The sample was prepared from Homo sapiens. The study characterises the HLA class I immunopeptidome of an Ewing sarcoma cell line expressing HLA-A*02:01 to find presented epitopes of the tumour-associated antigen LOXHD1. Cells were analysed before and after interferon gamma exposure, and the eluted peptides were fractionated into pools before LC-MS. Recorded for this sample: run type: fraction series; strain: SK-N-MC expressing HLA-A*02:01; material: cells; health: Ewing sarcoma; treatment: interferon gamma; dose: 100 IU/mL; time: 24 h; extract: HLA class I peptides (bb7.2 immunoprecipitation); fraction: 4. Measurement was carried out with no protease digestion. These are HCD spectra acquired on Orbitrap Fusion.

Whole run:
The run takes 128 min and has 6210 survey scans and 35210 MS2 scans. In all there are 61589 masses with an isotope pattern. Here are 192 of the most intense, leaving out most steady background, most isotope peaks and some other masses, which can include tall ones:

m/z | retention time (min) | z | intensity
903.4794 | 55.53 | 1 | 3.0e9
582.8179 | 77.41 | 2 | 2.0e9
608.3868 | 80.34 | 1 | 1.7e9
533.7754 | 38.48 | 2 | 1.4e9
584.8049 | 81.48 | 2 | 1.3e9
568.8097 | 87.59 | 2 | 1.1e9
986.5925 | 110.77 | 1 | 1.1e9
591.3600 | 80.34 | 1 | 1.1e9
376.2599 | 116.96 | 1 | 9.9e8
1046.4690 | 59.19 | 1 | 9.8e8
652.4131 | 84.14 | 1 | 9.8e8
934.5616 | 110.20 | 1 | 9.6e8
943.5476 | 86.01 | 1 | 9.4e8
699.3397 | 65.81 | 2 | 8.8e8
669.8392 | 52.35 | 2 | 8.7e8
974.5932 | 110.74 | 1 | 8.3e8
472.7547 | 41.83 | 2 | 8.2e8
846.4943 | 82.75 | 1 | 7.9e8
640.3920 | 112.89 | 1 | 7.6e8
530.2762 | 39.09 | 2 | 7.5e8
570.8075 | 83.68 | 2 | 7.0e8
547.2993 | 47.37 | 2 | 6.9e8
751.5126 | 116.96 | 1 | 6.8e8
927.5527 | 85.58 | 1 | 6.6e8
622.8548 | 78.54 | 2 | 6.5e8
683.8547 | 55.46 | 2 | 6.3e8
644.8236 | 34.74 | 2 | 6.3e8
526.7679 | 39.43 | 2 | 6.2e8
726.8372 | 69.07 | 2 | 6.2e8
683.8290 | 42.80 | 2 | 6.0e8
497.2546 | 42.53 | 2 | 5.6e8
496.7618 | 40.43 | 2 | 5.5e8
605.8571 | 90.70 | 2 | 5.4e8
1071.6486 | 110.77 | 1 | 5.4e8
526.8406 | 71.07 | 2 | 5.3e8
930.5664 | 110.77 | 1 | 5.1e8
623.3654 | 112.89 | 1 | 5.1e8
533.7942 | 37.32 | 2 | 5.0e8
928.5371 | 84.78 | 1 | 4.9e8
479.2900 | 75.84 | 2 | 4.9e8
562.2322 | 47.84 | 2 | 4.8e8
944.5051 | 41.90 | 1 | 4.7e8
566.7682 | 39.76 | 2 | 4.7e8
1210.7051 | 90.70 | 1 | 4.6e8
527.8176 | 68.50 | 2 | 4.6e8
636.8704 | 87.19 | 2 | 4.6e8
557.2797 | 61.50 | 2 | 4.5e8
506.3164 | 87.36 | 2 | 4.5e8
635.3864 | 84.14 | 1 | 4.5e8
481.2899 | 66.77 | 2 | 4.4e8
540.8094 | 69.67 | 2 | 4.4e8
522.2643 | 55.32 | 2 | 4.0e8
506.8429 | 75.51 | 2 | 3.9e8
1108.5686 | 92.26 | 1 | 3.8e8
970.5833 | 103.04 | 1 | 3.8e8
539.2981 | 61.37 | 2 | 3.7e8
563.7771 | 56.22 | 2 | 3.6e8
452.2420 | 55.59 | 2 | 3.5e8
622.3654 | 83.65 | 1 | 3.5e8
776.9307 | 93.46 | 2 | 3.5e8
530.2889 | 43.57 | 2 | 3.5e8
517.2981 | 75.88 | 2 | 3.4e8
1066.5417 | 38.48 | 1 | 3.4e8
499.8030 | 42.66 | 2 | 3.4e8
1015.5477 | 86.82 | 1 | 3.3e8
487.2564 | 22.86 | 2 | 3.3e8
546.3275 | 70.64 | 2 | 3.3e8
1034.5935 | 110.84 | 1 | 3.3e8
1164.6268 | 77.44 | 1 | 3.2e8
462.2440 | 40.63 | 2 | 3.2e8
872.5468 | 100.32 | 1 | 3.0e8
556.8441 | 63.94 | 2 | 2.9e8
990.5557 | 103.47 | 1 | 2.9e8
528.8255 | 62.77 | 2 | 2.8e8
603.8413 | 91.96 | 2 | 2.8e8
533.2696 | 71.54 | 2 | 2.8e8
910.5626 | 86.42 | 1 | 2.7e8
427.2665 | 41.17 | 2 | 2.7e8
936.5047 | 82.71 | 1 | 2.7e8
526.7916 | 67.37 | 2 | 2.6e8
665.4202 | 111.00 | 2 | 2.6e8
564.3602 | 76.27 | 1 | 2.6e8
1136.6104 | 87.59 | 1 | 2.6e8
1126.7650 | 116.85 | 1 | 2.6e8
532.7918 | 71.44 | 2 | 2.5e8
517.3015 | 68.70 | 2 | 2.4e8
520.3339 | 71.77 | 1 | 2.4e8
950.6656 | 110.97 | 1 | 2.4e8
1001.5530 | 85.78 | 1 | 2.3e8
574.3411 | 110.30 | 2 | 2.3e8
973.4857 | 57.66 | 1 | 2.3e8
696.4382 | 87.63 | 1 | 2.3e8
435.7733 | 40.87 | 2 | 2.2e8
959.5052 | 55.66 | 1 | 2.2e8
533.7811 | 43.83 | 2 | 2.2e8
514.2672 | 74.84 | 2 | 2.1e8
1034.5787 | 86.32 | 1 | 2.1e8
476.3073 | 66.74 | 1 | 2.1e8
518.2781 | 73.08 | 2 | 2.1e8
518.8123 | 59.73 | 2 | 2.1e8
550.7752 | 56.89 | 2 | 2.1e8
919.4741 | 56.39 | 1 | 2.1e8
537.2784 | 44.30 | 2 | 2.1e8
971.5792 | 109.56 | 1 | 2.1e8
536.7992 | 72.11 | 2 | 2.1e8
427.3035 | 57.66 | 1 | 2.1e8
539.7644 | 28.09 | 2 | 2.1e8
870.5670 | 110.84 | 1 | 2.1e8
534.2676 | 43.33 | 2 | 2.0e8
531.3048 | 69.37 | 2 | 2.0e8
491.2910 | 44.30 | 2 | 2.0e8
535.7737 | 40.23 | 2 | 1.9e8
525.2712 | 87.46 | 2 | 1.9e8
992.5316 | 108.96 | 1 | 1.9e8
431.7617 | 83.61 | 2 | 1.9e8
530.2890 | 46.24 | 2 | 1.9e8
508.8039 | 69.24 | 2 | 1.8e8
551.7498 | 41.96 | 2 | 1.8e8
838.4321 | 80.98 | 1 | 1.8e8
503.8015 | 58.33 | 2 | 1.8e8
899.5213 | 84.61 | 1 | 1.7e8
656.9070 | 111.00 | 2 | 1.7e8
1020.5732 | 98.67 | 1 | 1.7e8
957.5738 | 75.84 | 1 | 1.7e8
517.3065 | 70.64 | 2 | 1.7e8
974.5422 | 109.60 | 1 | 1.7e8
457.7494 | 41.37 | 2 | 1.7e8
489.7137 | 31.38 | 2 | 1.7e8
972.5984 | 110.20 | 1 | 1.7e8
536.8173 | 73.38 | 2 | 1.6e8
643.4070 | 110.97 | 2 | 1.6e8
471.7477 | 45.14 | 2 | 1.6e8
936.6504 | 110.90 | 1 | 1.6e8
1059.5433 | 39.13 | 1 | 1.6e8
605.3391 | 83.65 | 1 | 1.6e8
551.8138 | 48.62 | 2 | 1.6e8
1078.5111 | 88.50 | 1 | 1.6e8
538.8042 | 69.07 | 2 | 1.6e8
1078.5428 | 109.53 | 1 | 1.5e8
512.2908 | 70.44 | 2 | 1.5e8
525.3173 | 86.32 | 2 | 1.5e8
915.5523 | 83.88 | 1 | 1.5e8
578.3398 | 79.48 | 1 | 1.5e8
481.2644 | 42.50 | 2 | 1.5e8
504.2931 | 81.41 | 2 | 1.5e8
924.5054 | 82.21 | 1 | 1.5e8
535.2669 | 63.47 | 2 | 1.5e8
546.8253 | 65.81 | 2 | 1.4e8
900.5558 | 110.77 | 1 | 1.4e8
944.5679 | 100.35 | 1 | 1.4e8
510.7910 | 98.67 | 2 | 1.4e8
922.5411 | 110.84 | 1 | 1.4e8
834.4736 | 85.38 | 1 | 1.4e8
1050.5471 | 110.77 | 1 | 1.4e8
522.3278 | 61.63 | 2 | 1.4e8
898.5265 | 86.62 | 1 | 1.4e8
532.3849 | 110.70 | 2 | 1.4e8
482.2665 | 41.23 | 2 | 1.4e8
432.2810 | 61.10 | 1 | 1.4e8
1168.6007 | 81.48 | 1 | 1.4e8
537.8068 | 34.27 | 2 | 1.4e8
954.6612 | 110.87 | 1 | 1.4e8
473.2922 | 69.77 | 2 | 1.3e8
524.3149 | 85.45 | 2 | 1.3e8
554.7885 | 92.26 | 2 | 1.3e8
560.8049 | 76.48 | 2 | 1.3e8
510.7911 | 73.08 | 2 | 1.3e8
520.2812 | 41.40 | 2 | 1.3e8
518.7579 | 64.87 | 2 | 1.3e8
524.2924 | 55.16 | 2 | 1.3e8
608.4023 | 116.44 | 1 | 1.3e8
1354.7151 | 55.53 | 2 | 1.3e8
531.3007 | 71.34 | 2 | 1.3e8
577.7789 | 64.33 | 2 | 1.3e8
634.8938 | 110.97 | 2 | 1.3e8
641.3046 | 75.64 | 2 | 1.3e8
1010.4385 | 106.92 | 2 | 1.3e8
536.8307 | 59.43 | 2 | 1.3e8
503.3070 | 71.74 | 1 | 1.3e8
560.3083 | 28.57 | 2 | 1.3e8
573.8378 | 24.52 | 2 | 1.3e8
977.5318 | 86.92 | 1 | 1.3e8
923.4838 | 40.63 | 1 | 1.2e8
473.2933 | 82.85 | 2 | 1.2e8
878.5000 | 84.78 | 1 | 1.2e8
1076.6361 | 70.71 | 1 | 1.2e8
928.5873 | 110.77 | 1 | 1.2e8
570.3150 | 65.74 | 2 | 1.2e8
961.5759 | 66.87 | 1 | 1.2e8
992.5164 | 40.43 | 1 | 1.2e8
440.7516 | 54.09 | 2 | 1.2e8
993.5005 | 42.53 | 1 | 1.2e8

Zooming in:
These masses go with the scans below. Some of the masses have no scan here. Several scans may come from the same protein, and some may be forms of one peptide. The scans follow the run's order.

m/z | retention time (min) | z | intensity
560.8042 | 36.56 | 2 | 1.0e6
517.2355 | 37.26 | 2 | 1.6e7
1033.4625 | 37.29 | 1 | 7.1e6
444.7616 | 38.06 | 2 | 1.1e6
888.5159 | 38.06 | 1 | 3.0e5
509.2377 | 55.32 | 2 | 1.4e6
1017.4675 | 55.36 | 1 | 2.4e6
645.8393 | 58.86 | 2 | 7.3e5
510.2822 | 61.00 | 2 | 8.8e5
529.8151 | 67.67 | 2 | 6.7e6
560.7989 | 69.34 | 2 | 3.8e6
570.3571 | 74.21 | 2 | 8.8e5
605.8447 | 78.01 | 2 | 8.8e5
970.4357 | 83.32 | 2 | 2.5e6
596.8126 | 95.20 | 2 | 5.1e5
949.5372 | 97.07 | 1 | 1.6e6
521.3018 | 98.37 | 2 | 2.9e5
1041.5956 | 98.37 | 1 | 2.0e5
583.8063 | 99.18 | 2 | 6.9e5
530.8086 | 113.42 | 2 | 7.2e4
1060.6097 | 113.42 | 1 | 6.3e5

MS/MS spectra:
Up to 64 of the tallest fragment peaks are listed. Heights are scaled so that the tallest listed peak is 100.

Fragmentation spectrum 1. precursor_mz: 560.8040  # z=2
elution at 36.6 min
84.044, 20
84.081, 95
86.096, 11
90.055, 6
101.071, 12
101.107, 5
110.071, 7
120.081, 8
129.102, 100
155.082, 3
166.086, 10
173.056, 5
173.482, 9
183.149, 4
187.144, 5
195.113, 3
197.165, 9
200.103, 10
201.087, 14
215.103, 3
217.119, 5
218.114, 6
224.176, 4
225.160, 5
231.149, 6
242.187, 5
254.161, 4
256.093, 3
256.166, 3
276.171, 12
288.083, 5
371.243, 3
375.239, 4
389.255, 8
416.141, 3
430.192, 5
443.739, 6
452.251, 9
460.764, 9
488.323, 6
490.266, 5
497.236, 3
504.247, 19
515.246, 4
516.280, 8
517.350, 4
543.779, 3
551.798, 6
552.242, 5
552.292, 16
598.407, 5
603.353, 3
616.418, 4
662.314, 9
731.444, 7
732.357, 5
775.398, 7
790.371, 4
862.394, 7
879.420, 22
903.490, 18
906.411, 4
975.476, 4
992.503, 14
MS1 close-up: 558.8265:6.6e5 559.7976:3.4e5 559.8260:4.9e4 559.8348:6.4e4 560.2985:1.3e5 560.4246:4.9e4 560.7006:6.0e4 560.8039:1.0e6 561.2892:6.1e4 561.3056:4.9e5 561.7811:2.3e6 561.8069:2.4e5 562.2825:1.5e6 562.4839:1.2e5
Fragment assignments:
y1 +A	90.06
y2 +Q	218.11
y7	732.36
y8 +F	879.42
y9 +L	992.50
b2 +KL	242.19
b3 +F	389.26
b4 +K	517.35
b5 +V	616.42
b6 +D	731.44
b8 +GD	903.49
b8 2+	452.25
b9 2+ +Q	516.28
y2-H2O	200.10
y2-NH3	201.09
y8-NH3	862.39
y9-NH3	975.48
b2-H2O	224.18
b2-NH3	225.16
b3-H2O	371.24
b5-H2O	598.41
b8-NH3 2+	443.74
a1	101.11
p-H2O 2+	551.80
p-NH3 2+	552.29
int(DGD)	288.08
int(FKV)	375.24
int(DGDQ)	416.14
int(LFKV)	488.32
int(FKVD)	490.27
imm Q-NH3	84.04
imm K-NH3	84.08
imm L/I	86.10
imm Q	101.07
imm F	120.08
Candidates, best first:
1) KLFKVDGDQA (99%)

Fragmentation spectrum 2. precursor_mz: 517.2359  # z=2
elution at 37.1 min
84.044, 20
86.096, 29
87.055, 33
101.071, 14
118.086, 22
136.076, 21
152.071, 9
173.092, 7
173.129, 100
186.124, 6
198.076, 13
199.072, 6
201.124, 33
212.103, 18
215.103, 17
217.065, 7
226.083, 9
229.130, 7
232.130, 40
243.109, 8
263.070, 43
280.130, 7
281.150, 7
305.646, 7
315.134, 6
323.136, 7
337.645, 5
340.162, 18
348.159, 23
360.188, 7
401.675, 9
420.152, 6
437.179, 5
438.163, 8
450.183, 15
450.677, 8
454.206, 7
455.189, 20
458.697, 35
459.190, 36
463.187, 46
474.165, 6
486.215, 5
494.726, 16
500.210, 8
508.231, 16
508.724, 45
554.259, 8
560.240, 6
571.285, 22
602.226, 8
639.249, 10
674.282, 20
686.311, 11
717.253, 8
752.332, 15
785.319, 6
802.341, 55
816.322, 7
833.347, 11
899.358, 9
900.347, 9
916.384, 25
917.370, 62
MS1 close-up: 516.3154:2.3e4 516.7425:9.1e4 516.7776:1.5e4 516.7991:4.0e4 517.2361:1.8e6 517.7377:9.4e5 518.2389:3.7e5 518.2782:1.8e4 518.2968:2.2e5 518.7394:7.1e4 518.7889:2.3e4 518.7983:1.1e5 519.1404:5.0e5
Fragment assignments:
y1 +V	118.09
y2 +N	232.13
y3 +Q	360.19
y5 +PN	571.29
y6 +D	686.31
y7 +M(ox)	833.35
b2 +SI	201.12
b3 +M(ox)	348.16
b4 +D	463.19
b5 +P	560.24
b6 +N	674.28
b7 +Q	802.34
b8 +N	916.38
y2-NH3	215.10
y5-NH3	554.26
y7-NH3	816.32
b7-NH3	785.32
b8-NH3	899.36
a2	173.13
p-H2O 2+	508.23
p-NH3 2+	508.72
int(PN)	212.10
int(NQ)	243.11
int(M(ox)D)	263.07
int(PNQ)	340.16
int(PNQN)	454.21
int(DPNQ)	455.19
int(M(ox)DPN)	474.17
imm Q-NH3	84.04
imm L/I	86.10
imm N	87.06
imm Q	101.07
Candidates, best first:
1) SIM(ox)DPNQNV (99%)

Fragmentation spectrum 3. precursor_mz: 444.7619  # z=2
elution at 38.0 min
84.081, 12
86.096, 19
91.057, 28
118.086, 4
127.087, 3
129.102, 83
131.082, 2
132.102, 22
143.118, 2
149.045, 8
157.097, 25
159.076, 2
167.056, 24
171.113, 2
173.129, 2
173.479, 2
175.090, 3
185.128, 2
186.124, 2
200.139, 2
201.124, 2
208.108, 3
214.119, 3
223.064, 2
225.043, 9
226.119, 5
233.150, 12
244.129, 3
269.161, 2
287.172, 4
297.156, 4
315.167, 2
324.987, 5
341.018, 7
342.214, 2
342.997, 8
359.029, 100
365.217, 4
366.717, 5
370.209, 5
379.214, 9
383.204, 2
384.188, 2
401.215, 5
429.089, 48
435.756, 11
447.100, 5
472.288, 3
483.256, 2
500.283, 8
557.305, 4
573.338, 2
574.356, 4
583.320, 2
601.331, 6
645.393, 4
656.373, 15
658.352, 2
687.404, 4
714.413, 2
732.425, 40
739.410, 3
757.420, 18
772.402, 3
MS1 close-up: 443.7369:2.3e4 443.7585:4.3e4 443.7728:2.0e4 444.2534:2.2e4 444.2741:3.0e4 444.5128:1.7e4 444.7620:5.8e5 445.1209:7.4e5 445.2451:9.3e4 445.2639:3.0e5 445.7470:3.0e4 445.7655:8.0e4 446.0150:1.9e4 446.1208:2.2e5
Fragment assignments:
y1 +L	132.10
y2 +T	233.15
y5 +KNV	574.36
y6 +A	645.39
y7 +S	732.43
y7 2+	366.72
b2 +GV	157.10
b3 +S	244.13
b4 +A	315.17
b6 +KN	557.31
b7 +V	656.37
b8 +T	757.42
b8 2+	379.21
y7-H2O	714.41
b3-H2O	226.12
b4-H2O	297.16
b8-H2O	739.41
b8-H2O 2+	370.21
a2	129.10
a4	287.17
p-H2O 2+	435.76
int(SA-CO)	131.08
int(SA)	159.08
int(VT-CO)	173.13
int(NV-CO)	186.12
int(AK)	200.14
int(VT)	201.12
int(NV)	214.12
int(KNV)	342.21
int(SAKN)	401.22
imm K-NH3	84.08
imm L/I	86.10
Candidates, best first:
1) GVSAKNVTL (99%)

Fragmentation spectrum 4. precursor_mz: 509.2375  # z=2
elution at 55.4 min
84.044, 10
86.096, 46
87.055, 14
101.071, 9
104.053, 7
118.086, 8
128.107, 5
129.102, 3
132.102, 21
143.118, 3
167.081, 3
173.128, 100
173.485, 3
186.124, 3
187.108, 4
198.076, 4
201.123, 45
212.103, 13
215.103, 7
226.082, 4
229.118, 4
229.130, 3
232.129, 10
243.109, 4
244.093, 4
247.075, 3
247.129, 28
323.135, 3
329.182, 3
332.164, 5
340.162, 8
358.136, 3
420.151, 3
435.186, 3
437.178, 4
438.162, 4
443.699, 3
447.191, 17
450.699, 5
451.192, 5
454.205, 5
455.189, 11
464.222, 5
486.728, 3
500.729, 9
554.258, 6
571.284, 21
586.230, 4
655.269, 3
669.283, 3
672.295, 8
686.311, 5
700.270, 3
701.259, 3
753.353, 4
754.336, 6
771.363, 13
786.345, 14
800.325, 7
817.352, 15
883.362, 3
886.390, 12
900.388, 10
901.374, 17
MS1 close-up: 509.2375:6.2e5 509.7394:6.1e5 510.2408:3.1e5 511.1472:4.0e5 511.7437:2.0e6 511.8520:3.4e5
Against scan 2, this peptide measures about 16.00 Da lighter. Shared peaks include scan 2's b2, y1, y2, y5 and y6. Moved by the same mass: that scan's b3 to 332.16, b4 to 447.19, b7 to 786.35, b8 to 900.39, y7 to 817.35.
Fragment assignments:
y1 +V	118.09
y2 +N	232.13
y5 +PNQ	571.28
y6 +D	686.31
y7 +M	817.35
b2 +SI	201.12
b3 +M	332.16
b4 +D	447.19
b7 +PNQ	786.35
b8 +N	900.39
y2-NH3	215.10
y5-NH3	554.26
y6-NH3	669.28
y7-NH3	800.33
b8-NH3	883.36
a2	173.13
p-NH3 2+	500.73
int(PN)	212.10
int(NQ)	243.11
int(MD)	247.08
int(PNQ)	340.16
int(PNQN)	454.21
int(DPNQ)	455.19
imm Q-NH3	84.04
imm L/I	86.10
imm N	87.06
imm Q	101.07
imm M	104.05
Candidates, best first:
1) SIMDPNQNV (99%)

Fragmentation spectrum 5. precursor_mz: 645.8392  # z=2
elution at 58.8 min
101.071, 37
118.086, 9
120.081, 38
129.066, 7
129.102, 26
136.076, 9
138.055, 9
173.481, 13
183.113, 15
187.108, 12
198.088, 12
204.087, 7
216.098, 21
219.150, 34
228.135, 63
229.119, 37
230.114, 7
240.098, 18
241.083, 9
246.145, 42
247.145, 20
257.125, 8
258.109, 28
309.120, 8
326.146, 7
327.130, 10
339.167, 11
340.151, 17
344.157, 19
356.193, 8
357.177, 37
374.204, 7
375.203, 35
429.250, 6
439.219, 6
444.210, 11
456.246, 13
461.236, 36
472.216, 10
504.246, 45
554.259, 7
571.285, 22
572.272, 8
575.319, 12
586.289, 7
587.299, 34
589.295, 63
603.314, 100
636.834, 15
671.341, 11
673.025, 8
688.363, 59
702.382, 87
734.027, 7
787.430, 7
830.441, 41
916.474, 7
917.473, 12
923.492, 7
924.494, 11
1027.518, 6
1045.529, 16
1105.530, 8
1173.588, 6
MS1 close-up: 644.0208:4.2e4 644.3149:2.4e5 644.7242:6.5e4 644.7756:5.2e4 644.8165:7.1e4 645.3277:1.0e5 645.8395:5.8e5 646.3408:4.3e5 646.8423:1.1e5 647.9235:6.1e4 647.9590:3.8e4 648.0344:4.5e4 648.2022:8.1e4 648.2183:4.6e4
Fragment assignments:
y1 +V	118.09
y2 +Q	246.15
y3 +Q	374.20
y4 +S	461.24
y5 +Q	589.30
y6 +V	688.36
y7 +V	787.43
y8 +E	916.47
b2 +FV	247.15
b3 +Q	375.20
b4 +E	504.25
b5 +V	603.31
b6 +V	702.38
b7 +Q	830.44
b8 +S	917.47
b9 +Q	1045.53
b10 +Q	1173.59
y2-H2O	228.14
y2-NH3	229.12
y3-H2O	356.19
y3-NH3	357.18
y4-NH3	444.21
y5-H2O	571.29
y5-NH3	572.27
y6-NH3	671.34
b5-NH3	586.29
b9-H2O	1027.52
a2	219.15
a5	575.32
p-H2O 2+	636.83
int(QS-H2O)	198.09
int(QS)	216.10
int(QE-CO)	230.11
int(QE-H2O)	240.10
int(QQ)	257.13
int(QE)	258.11
int(QSQ-H2O)	326.15
int(QSQ)	344.16
int(VQEV)	456.25
int(QSQQ)	472.22
imm Q	101.07
imm F	120.08
Candidates, best first:
1) FVQEVVQSQQV (99%)

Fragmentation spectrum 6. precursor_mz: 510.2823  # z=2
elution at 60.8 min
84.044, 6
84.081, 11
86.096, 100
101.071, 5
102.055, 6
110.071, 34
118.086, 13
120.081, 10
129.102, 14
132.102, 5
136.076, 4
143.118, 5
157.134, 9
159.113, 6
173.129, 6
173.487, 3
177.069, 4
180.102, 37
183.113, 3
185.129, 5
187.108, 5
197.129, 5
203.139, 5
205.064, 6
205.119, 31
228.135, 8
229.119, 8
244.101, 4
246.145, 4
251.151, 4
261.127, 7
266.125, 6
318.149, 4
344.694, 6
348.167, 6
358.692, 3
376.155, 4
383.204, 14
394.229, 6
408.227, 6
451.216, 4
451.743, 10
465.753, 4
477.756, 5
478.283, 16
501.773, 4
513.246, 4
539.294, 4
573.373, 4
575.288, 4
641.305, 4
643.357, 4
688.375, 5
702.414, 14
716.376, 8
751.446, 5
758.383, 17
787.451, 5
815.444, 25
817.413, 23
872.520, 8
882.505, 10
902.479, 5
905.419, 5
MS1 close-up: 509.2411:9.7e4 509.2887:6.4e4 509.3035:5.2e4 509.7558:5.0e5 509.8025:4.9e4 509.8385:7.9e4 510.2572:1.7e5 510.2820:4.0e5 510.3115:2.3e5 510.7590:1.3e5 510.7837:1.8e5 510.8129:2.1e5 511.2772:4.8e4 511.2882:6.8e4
Fragment assignments:
y1 +V	118.09
y2 +S	205.12
y5 +RLV	573.37
y6 +E	702.41
y8 +GL	872.52
b2 +M(ox)G	205.06
b3 +L	318.15
b6 +ERL	716.38
b6 2+	358.69
b7 +V	815.44
b7 2+	408.23
b8 +S	902.48
b8 2+	451.74
y2-H2O	187.11
b5-CH4SO	539.29
b7-CH4SO	751.45
a2	177.07
a7	787.45
p-CH4SO 2+	478.28
p-NH3 2+	501.77
imm E-H2O	84.04
imm L/I	86.10
imm E	102.06
Candidates, best first:
1) M(ox)GLERLVSV (99%)
Probable second peptide in the scan: LM(ox)DFIHQV (2+, m/z 509.76): y2 246.15, b2 261.13, b3 376.16, y3 383.20, y5 643.36, y6 758.38, y7 905.42

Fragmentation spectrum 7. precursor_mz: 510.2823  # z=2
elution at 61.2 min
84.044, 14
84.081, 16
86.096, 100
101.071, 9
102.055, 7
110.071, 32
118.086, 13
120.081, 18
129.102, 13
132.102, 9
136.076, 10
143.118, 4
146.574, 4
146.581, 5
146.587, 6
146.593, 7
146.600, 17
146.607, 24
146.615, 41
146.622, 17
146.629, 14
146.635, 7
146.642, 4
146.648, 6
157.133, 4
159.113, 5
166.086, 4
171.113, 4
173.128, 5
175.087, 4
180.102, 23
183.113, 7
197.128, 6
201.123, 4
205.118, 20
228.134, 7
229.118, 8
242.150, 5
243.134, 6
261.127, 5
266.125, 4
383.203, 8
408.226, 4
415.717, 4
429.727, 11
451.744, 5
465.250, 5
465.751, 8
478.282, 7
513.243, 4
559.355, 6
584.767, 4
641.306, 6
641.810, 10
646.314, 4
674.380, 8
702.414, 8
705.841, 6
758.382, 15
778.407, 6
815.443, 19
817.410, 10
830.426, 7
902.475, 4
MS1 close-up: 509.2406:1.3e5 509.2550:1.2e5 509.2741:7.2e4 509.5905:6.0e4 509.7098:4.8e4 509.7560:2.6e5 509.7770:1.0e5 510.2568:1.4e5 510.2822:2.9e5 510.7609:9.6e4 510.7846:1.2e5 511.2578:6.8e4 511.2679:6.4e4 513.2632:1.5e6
Same precursor as scan 6 and at about the same time. The peaks in common include scan 6's b7, b7 2+, b8, b8 2+, y1, y2 and y6.
Fragment assignments:
y1 +V	118.09
y2 +S	205.12
y6	702.41
b7	815.44
b7 2+	408.23
b8 +S	902.48
b8 2+	451.74
p-CH4SO 2+	478.28
imm E-H2O	84.04
imm L/I	86.10
imm E	102.06
Candidates, best first:
1) M(ox)GLERLVSV (90%)

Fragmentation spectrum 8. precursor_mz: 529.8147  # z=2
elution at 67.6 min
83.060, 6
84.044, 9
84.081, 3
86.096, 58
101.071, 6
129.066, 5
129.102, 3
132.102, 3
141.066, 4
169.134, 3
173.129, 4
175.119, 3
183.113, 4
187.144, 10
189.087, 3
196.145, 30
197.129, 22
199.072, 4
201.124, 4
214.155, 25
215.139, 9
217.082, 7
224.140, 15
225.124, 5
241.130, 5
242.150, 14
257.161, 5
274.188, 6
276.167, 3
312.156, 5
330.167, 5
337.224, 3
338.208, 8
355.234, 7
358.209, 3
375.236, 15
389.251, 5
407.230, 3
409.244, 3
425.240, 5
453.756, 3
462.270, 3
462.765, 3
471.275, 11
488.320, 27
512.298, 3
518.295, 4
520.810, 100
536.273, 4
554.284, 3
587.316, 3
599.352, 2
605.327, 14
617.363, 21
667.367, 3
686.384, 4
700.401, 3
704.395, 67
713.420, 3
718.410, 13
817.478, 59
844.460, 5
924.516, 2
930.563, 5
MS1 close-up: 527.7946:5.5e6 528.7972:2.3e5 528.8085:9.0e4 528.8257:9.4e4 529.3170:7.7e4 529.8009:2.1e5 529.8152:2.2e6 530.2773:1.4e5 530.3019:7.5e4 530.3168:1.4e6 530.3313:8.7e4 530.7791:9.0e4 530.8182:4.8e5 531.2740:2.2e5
Fragment assignments:
y2 +RV	274.19
y3 +T	375.24
y4 +I	488.32
y5 +E	617.36
y6 +S	704.40
y7 +L	817.48
y7 2+	409.24
y8 +L	930.56
b2 +QL	242.15
b3 +L	355.23
b8 2+	471.28
y2-NH3	257.16
y3-NH3	358.21
y5-H2O	599.35
y6-H2O	686.38
b2-H2O	224.14
b2-NH3	225.12
b3-H2O	337.22
b3-NH3	338.21
b4-NH3	425.24
b5-NH3	554.28
b6-NH3	667.37
b8-NH3	924.52
b8-H2O 2+	462.27
b8-NH3 2+	462.77
a1	101.07
a2	214.16
p-H2O 2+	520.81
int(LS-CO)	173.13
int(LS-H2O)	183.11
int(IT-CO)	187.14
int(SE-CO)	189.09
int(IT-H2O)	197.13
int(SE-H2O)	199.07
int(LS)	201.12
int(IT)	215.14
int(SE)	217.08
int(LSE-H2O)	312.16
int(LSE)	330.17
imm E-H2O	84.04
imm L/I	86.10
Candidates, best first:
1) QLLSEITRV (99%)

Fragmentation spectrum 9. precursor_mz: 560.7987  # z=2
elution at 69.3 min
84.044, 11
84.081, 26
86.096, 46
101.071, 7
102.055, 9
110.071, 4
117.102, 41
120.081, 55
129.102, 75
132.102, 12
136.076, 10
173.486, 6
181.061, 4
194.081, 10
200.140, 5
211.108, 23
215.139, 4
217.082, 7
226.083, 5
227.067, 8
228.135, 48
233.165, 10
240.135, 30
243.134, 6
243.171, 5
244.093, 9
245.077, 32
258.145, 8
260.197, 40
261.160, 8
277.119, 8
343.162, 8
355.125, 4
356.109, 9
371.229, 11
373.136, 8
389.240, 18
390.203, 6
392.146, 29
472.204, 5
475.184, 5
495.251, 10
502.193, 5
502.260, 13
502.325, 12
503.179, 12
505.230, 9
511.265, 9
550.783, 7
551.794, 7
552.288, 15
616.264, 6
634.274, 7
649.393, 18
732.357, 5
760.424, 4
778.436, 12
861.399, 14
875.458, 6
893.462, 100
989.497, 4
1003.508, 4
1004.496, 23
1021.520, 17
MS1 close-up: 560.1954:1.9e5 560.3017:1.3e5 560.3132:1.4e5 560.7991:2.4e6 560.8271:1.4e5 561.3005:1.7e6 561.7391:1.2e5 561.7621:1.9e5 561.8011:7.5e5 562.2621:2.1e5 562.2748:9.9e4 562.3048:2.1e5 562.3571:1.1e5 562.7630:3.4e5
Fragment assignments:
y1 +L	132.10
y2 +K	260.20
y3 +E	389.24
y4 +L	502.33
y5 +F	649.39
y6 +E	778.44
y7 +D	893.46
y8 +Q	1021.52
y8 2+	511.27
b2 +VQ	228.14
b3 +D	343.16
b4 +E	472.20
b6 +FL	732.36
b7 +E	861.40
b8 +K	989.50
b8 2+	495.25
y2-NH3	243.17
y3-H2O	371.23
y6-H2O	760.42
y7-H2O	875.46
y8-H2O	1003.51
y8-NH3	1004.50
y8-H2O 2+	502.26
b2-NH3	211.11
a2	200.14
p-H2O 2+	551.79
p-NH3 2+	552.29
int(LE-CO)	215.14
int(DE-CO)	217.08
int(DE-H2O)	227.07
int(FL-CO)	233.17
int(EK-H2O)	240.14
int(LE)	243.13
int(QD)	244.09
int(DE)	245.08
int(EK)	258.15
int(FL)	261.16
int(EF)	277.12
int(QDE-H2O)	355.13
int(QDE)	373.14
int(EFL)	390.20
int(DEF)	392.15
int(DEFL)	505.23
imm E-H2O	84.04
imm K-NH3	84.08
imm L/I	86.10
imm Q	101.07
imm E	102.06
imm F	120.08
Candidates, best first:
1) VQDEFLEKL (99%)

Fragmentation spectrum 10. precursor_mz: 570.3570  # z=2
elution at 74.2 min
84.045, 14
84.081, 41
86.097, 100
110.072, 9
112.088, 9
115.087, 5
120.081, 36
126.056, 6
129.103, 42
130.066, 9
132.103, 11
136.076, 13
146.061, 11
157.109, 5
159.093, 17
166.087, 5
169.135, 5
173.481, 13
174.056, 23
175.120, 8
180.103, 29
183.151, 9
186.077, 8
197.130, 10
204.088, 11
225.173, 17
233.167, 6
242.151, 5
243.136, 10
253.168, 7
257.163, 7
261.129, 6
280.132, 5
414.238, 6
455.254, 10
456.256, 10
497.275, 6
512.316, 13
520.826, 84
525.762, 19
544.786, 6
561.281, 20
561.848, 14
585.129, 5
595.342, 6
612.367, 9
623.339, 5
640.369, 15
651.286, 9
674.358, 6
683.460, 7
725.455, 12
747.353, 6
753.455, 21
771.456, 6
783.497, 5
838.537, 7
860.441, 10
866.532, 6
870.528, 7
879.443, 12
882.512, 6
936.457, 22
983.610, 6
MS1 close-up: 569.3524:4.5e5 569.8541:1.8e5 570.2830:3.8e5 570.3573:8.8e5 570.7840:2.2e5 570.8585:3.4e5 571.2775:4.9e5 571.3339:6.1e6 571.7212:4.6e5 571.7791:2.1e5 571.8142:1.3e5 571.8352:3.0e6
Fragment assignments:
y6	783.50
y7 +S	870.53
y8 +I	983.61
b5	640.37
b6 +L	753.46
b7 +L	866.53
y2-NH3	257.16
b2-NH3	253.17
b5-NH3	623.34
a5	612.37
a6	725.46
a7	838.54
p-NH3 2+	561.85
imm L/I	86.10
imm R-NH3	112.09
imm W	159.09
Candidates, best first:
1) RISPWLLRV (99%)

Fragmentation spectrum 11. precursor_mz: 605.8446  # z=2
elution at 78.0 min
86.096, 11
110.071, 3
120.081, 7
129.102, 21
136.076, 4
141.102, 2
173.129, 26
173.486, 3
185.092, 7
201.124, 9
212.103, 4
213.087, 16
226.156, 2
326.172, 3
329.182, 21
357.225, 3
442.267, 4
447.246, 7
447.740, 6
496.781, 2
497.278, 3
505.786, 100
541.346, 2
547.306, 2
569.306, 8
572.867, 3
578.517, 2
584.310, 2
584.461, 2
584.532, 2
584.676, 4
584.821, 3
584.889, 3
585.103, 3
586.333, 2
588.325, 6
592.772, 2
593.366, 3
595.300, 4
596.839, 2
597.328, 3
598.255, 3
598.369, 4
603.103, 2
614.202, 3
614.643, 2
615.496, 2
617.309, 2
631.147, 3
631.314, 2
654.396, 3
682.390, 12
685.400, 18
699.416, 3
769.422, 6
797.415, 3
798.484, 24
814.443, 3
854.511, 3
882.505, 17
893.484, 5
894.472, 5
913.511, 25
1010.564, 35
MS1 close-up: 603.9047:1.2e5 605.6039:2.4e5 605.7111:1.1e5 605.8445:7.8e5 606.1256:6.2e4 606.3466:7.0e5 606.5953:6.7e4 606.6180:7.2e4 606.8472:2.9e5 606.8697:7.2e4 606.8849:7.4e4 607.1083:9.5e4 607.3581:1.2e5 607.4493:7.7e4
Fragment assignments:
y3 +PNV	329.18
y4 +L	442.27
y5 +R	598.37
y6 +S	685.40
y7 +L	798.48
y8 +D	913.51
y9 +P	1010.56
y9 2+	505.79
b2 +SL	201.12
b7	769.42
b8 +L	882.51
b10 2+ +PN	547.31
y9-H2O 2+	496.78
y9-NH3 2+	497.28
a2	173.13
a8	854.51
p-H2O 2+	596.84
p-NH3 2+	597.33
int(PD-CO)	185.09
int(PN)	212.10
int(PD)	213.09
int(LPD)	326.17
int(LSR)	357.23
int(PDLSR)	569.31
int(PDLSRL)	682.39
imm L/I	86.10
Candidates, best first:
1) SLPDLSRLPNV (99%)

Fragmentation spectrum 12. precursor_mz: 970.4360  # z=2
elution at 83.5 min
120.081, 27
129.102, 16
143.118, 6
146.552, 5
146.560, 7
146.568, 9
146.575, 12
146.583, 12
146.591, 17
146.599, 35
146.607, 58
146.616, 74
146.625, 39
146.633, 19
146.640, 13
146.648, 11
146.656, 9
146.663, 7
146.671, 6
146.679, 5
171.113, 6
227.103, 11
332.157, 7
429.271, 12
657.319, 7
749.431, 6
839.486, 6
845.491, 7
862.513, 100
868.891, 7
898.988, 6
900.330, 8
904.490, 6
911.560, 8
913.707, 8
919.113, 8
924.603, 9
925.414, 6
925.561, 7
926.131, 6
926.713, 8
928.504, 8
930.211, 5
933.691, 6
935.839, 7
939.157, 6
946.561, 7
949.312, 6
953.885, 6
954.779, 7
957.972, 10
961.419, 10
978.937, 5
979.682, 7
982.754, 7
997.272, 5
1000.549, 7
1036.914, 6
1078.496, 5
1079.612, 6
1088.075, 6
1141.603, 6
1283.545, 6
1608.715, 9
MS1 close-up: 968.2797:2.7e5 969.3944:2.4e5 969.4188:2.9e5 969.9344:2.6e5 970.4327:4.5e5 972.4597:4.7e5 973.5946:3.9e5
Fragment assignments: none made
Candidates, best first: unidentified

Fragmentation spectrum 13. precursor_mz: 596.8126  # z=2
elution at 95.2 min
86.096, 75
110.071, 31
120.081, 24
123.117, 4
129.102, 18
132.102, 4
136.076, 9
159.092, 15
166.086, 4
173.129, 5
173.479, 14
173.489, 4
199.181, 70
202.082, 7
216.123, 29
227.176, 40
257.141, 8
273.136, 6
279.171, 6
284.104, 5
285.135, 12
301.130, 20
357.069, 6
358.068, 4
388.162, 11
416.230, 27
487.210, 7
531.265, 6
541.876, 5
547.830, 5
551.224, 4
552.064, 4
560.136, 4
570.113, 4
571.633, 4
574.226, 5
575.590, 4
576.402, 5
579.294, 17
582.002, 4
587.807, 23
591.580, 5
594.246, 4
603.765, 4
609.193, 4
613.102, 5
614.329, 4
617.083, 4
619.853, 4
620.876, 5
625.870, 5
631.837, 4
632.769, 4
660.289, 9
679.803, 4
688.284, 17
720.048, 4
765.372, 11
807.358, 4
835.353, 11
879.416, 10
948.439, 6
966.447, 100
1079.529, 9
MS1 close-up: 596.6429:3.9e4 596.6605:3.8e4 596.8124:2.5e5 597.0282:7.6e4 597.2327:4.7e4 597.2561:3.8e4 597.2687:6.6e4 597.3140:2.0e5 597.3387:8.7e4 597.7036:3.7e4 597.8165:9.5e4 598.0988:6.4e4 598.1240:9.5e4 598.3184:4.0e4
Fragment assignments:
y1 +L	132.10
y2 +F	279.17
y3 +H	416.23
y4 +Y	579.29
y5 +W	765.37
y6 +N	879.42
y7 +S	966.45
y8 +L	1079.53
b2 +LL	227.18
b5 +SNW	614.33
b8 2+ +YHF	531.27
y7-H2O	948.44
a2	199.18
p-H2O 2+	587.81
int(SN)	202.08
int(HF-CO)	257.14
int(NW-CO)	273.14
int(HF)	285.14
int(NW)	301.13
int(SNW)	388.16
int(WYH)	487.21
int(SNWY)	551.22
imm L/I	86.10
imm H	110.07
imm F	120.08
imm Y	136.08
imm W	159.09
Candidates, best first:
1) LLSNWYHFL (99%)

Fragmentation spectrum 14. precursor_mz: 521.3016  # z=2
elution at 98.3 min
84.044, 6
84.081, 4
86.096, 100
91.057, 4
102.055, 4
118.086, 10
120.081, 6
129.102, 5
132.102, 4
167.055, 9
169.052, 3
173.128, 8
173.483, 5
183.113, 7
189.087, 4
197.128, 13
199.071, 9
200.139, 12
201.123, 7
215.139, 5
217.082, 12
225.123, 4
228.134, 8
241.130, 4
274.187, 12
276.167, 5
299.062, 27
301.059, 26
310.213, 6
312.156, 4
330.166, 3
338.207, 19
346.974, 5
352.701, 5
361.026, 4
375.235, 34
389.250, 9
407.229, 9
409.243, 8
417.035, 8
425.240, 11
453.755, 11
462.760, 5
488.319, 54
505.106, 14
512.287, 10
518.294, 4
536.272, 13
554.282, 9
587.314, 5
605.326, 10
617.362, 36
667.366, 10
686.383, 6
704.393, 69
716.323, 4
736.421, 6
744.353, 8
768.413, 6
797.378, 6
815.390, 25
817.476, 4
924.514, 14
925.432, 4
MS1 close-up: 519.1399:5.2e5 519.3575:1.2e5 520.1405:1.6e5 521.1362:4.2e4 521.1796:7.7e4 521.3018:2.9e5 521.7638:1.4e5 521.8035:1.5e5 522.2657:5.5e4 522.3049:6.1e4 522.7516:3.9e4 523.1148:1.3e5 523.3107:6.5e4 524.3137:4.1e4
Relative to scan 8, this peptide measures about 17.03 Da lighter. Shared peaks include that scan's y2, y3, y4, y5, y6, y7 and y7 2+. Moved by the same mass, divided by the ion's charge: that scan's b2 to 225.12, b3 to 338.21, b8 2+ to 462.76.
Fragment assignments:
y1 +V	118.09
y2 +R	274.19
y3 +T	375.24
y4 +I	488.32
y5 +E	617.36
y6 +S	704.39
y6 2+	352.70
y7 +L	817.48
y7 2+	409.24
b2 +(pyro)-QL	225.12
b3 +L	338.21
b4 +S	425.24
b5 +E	554.28
b6 +I	667.37
b7 +T	768.41
b8 +R	924.51
b8 2+	462.76
y6-H2O	686.38
b4-H2O	407.23
b5-H2O	536.27
b8-H2O 2+	453.76
a1	84.04
a2	197.13
a3	310.21
int(LS-CO)	173.13
int(LS-H2O)	183.11
int(SE-CO)	189.09
int(SE-H2O)	199.07
int(LS)	201.12
int(IT)	215.14
int(SE)	217.08
int(LSE-H2O)	312.16
int(LSE)	330.17
imm L/I	86.10
imm E	102.06
Candidates, best first:
1) (pyro)-QLLSEITRV (99%)

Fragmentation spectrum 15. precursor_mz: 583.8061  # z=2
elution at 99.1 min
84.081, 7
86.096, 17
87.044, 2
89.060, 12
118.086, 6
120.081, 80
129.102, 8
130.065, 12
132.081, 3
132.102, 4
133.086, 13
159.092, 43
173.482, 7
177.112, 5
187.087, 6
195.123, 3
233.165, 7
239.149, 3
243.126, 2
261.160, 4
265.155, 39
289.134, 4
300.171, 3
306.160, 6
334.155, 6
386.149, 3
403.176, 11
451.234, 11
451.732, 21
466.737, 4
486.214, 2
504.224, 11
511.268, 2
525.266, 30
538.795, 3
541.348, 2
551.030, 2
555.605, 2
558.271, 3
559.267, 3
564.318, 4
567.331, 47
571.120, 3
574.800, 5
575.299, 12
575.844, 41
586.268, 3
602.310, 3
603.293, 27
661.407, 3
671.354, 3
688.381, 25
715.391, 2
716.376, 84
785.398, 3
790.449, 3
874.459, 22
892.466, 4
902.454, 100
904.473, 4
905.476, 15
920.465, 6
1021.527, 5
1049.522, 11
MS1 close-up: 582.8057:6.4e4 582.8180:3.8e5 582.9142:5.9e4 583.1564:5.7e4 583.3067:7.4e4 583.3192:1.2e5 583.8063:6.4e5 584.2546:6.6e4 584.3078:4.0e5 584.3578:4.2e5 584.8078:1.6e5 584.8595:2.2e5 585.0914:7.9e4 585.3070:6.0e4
Fragment assignments:
y1 +V	118.09
y2 +F	265.16
y3 +W	451.23
y4 +I	564.32
b3 +RMD	403.18
b4 +T	504.22
b5 +V	603.29
b6 +I	716.38
b7 +W	902.45
b7 2+	451.73
b8 +F	1049.52
b8 2+	525.27
b3-NH3	386.15
b4-H2O	486.21
b5-NH3	586.27
a5	575.30
a6	688.38
a7	874.46
a8	1021.53
p-H2O 2+	574.80
int(IW)	300.17
int(WF-CO)	306.16
int(WF)	334.16
imm L/I	86.10
imm F	120.08
imm W	159.09
Candidates, best first:
1) RMDTVIWFV (99%)

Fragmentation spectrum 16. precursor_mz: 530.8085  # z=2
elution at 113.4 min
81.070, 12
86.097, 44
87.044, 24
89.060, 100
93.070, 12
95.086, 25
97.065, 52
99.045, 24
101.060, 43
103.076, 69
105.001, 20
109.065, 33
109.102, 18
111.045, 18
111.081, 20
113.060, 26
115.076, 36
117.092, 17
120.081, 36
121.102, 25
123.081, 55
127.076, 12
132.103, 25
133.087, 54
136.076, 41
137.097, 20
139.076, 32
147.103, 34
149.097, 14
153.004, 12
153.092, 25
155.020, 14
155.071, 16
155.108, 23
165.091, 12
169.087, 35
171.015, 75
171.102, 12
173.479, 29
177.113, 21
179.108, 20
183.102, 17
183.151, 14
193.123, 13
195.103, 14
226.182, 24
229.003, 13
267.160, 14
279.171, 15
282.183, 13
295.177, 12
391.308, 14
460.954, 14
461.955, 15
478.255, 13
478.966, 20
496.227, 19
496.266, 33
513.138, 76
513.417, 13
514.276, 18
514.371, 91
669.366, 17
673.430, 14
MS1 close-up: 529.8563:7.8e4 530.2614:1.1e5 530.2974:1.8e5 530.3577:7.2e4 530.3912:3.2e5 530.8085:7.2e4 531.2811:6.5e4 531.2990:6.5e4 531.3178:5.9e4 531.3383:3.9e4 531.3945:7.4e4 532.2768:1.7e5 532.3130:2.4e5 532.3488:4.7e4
Fragment assignments:
y1 +I	132.10
y2 +F	279.17
y6	673.43
b6	669.37
imm L/I	86.10
imm F	120.08
imm Y	136.08
Candidates, best first:
1) (pyro)-QLYPIAIFI (90%)

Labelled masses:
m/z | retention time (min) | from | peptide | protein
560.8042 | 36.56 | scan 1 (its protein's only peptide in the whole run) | KLFKVDGDQA | ZNF530 (rests on one peptide)
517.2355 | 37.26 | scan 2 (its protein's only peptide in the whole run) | SIM(ox)DPNQNV | RND3 (rests on one peptide)
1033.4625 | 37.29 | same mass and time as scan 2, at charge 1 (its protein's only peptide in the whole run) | SIM(ox)DPNQNV | RND3 (rests on one peptide)
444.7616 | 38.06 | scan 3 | GVSAKNVTL | POLR2A
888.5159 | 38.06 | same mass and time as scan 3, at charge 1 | GVSAKNVTL | POLR2A
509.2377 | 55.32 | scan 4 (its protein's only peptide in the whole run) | SIMDPNQNV | RND3 (rests on one peptide)
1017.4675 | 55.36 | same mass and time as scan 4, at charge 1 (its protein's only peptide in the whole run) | SIMDPNQNV | RND3 (rests on one peptide)
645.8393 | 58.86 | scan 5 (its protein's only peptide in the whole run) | FVQEVVQSQQV | ARHGEF1 (rests on one peptide)
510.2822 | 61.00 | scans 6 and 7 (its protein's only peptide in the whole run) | M(ox)GLERLVSV | AARS1 (rests on one peptide)
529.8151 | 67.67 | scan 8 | QLLSEITRV | PSME4
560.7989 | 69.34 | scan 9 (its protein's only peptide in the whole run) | VQDEFLEKL | BAZ1B (rests on one peptide)
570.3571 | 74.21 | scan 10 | RISPWLLRV | POLR2A
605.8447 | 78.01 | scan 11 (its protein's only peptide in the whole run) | SLPDLSRLPNV | RPRD1A (rests on one peptide)
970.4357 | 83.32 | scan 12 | unknown | -
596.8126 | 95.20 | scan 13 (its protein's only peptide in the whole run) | LLSNWYHFL | NUP85 (rests on one peptide)
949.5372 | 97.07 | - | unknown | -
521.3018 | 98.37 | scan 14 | (pyro)-QLLSEITRV | PSME4
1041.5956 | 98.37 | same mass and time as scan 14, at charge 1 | (pyro)-QLLSEITRV | PSME4
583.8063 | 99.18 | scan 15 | RMDTVIWFV | SLC26A2
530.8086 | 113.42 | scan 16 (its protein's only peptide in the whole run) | (pyro)-QLYPIAIFI | DLG2 (or a close relative) (rests on one peptide)
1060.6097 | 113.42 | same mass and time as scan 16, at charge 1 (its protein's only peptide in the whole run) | (pyro)-QLYPIAIFI | DLG2 (or a close relative) (rests on one peptide)

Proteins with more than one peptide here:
- Scans 3 and 10: 2 peptides of DNA-directed RNA polymerase II subunit RPB1 (POLR2A, P24928). These scans cover residues 1111-1119 and 1206-1214 of its 1970 residues.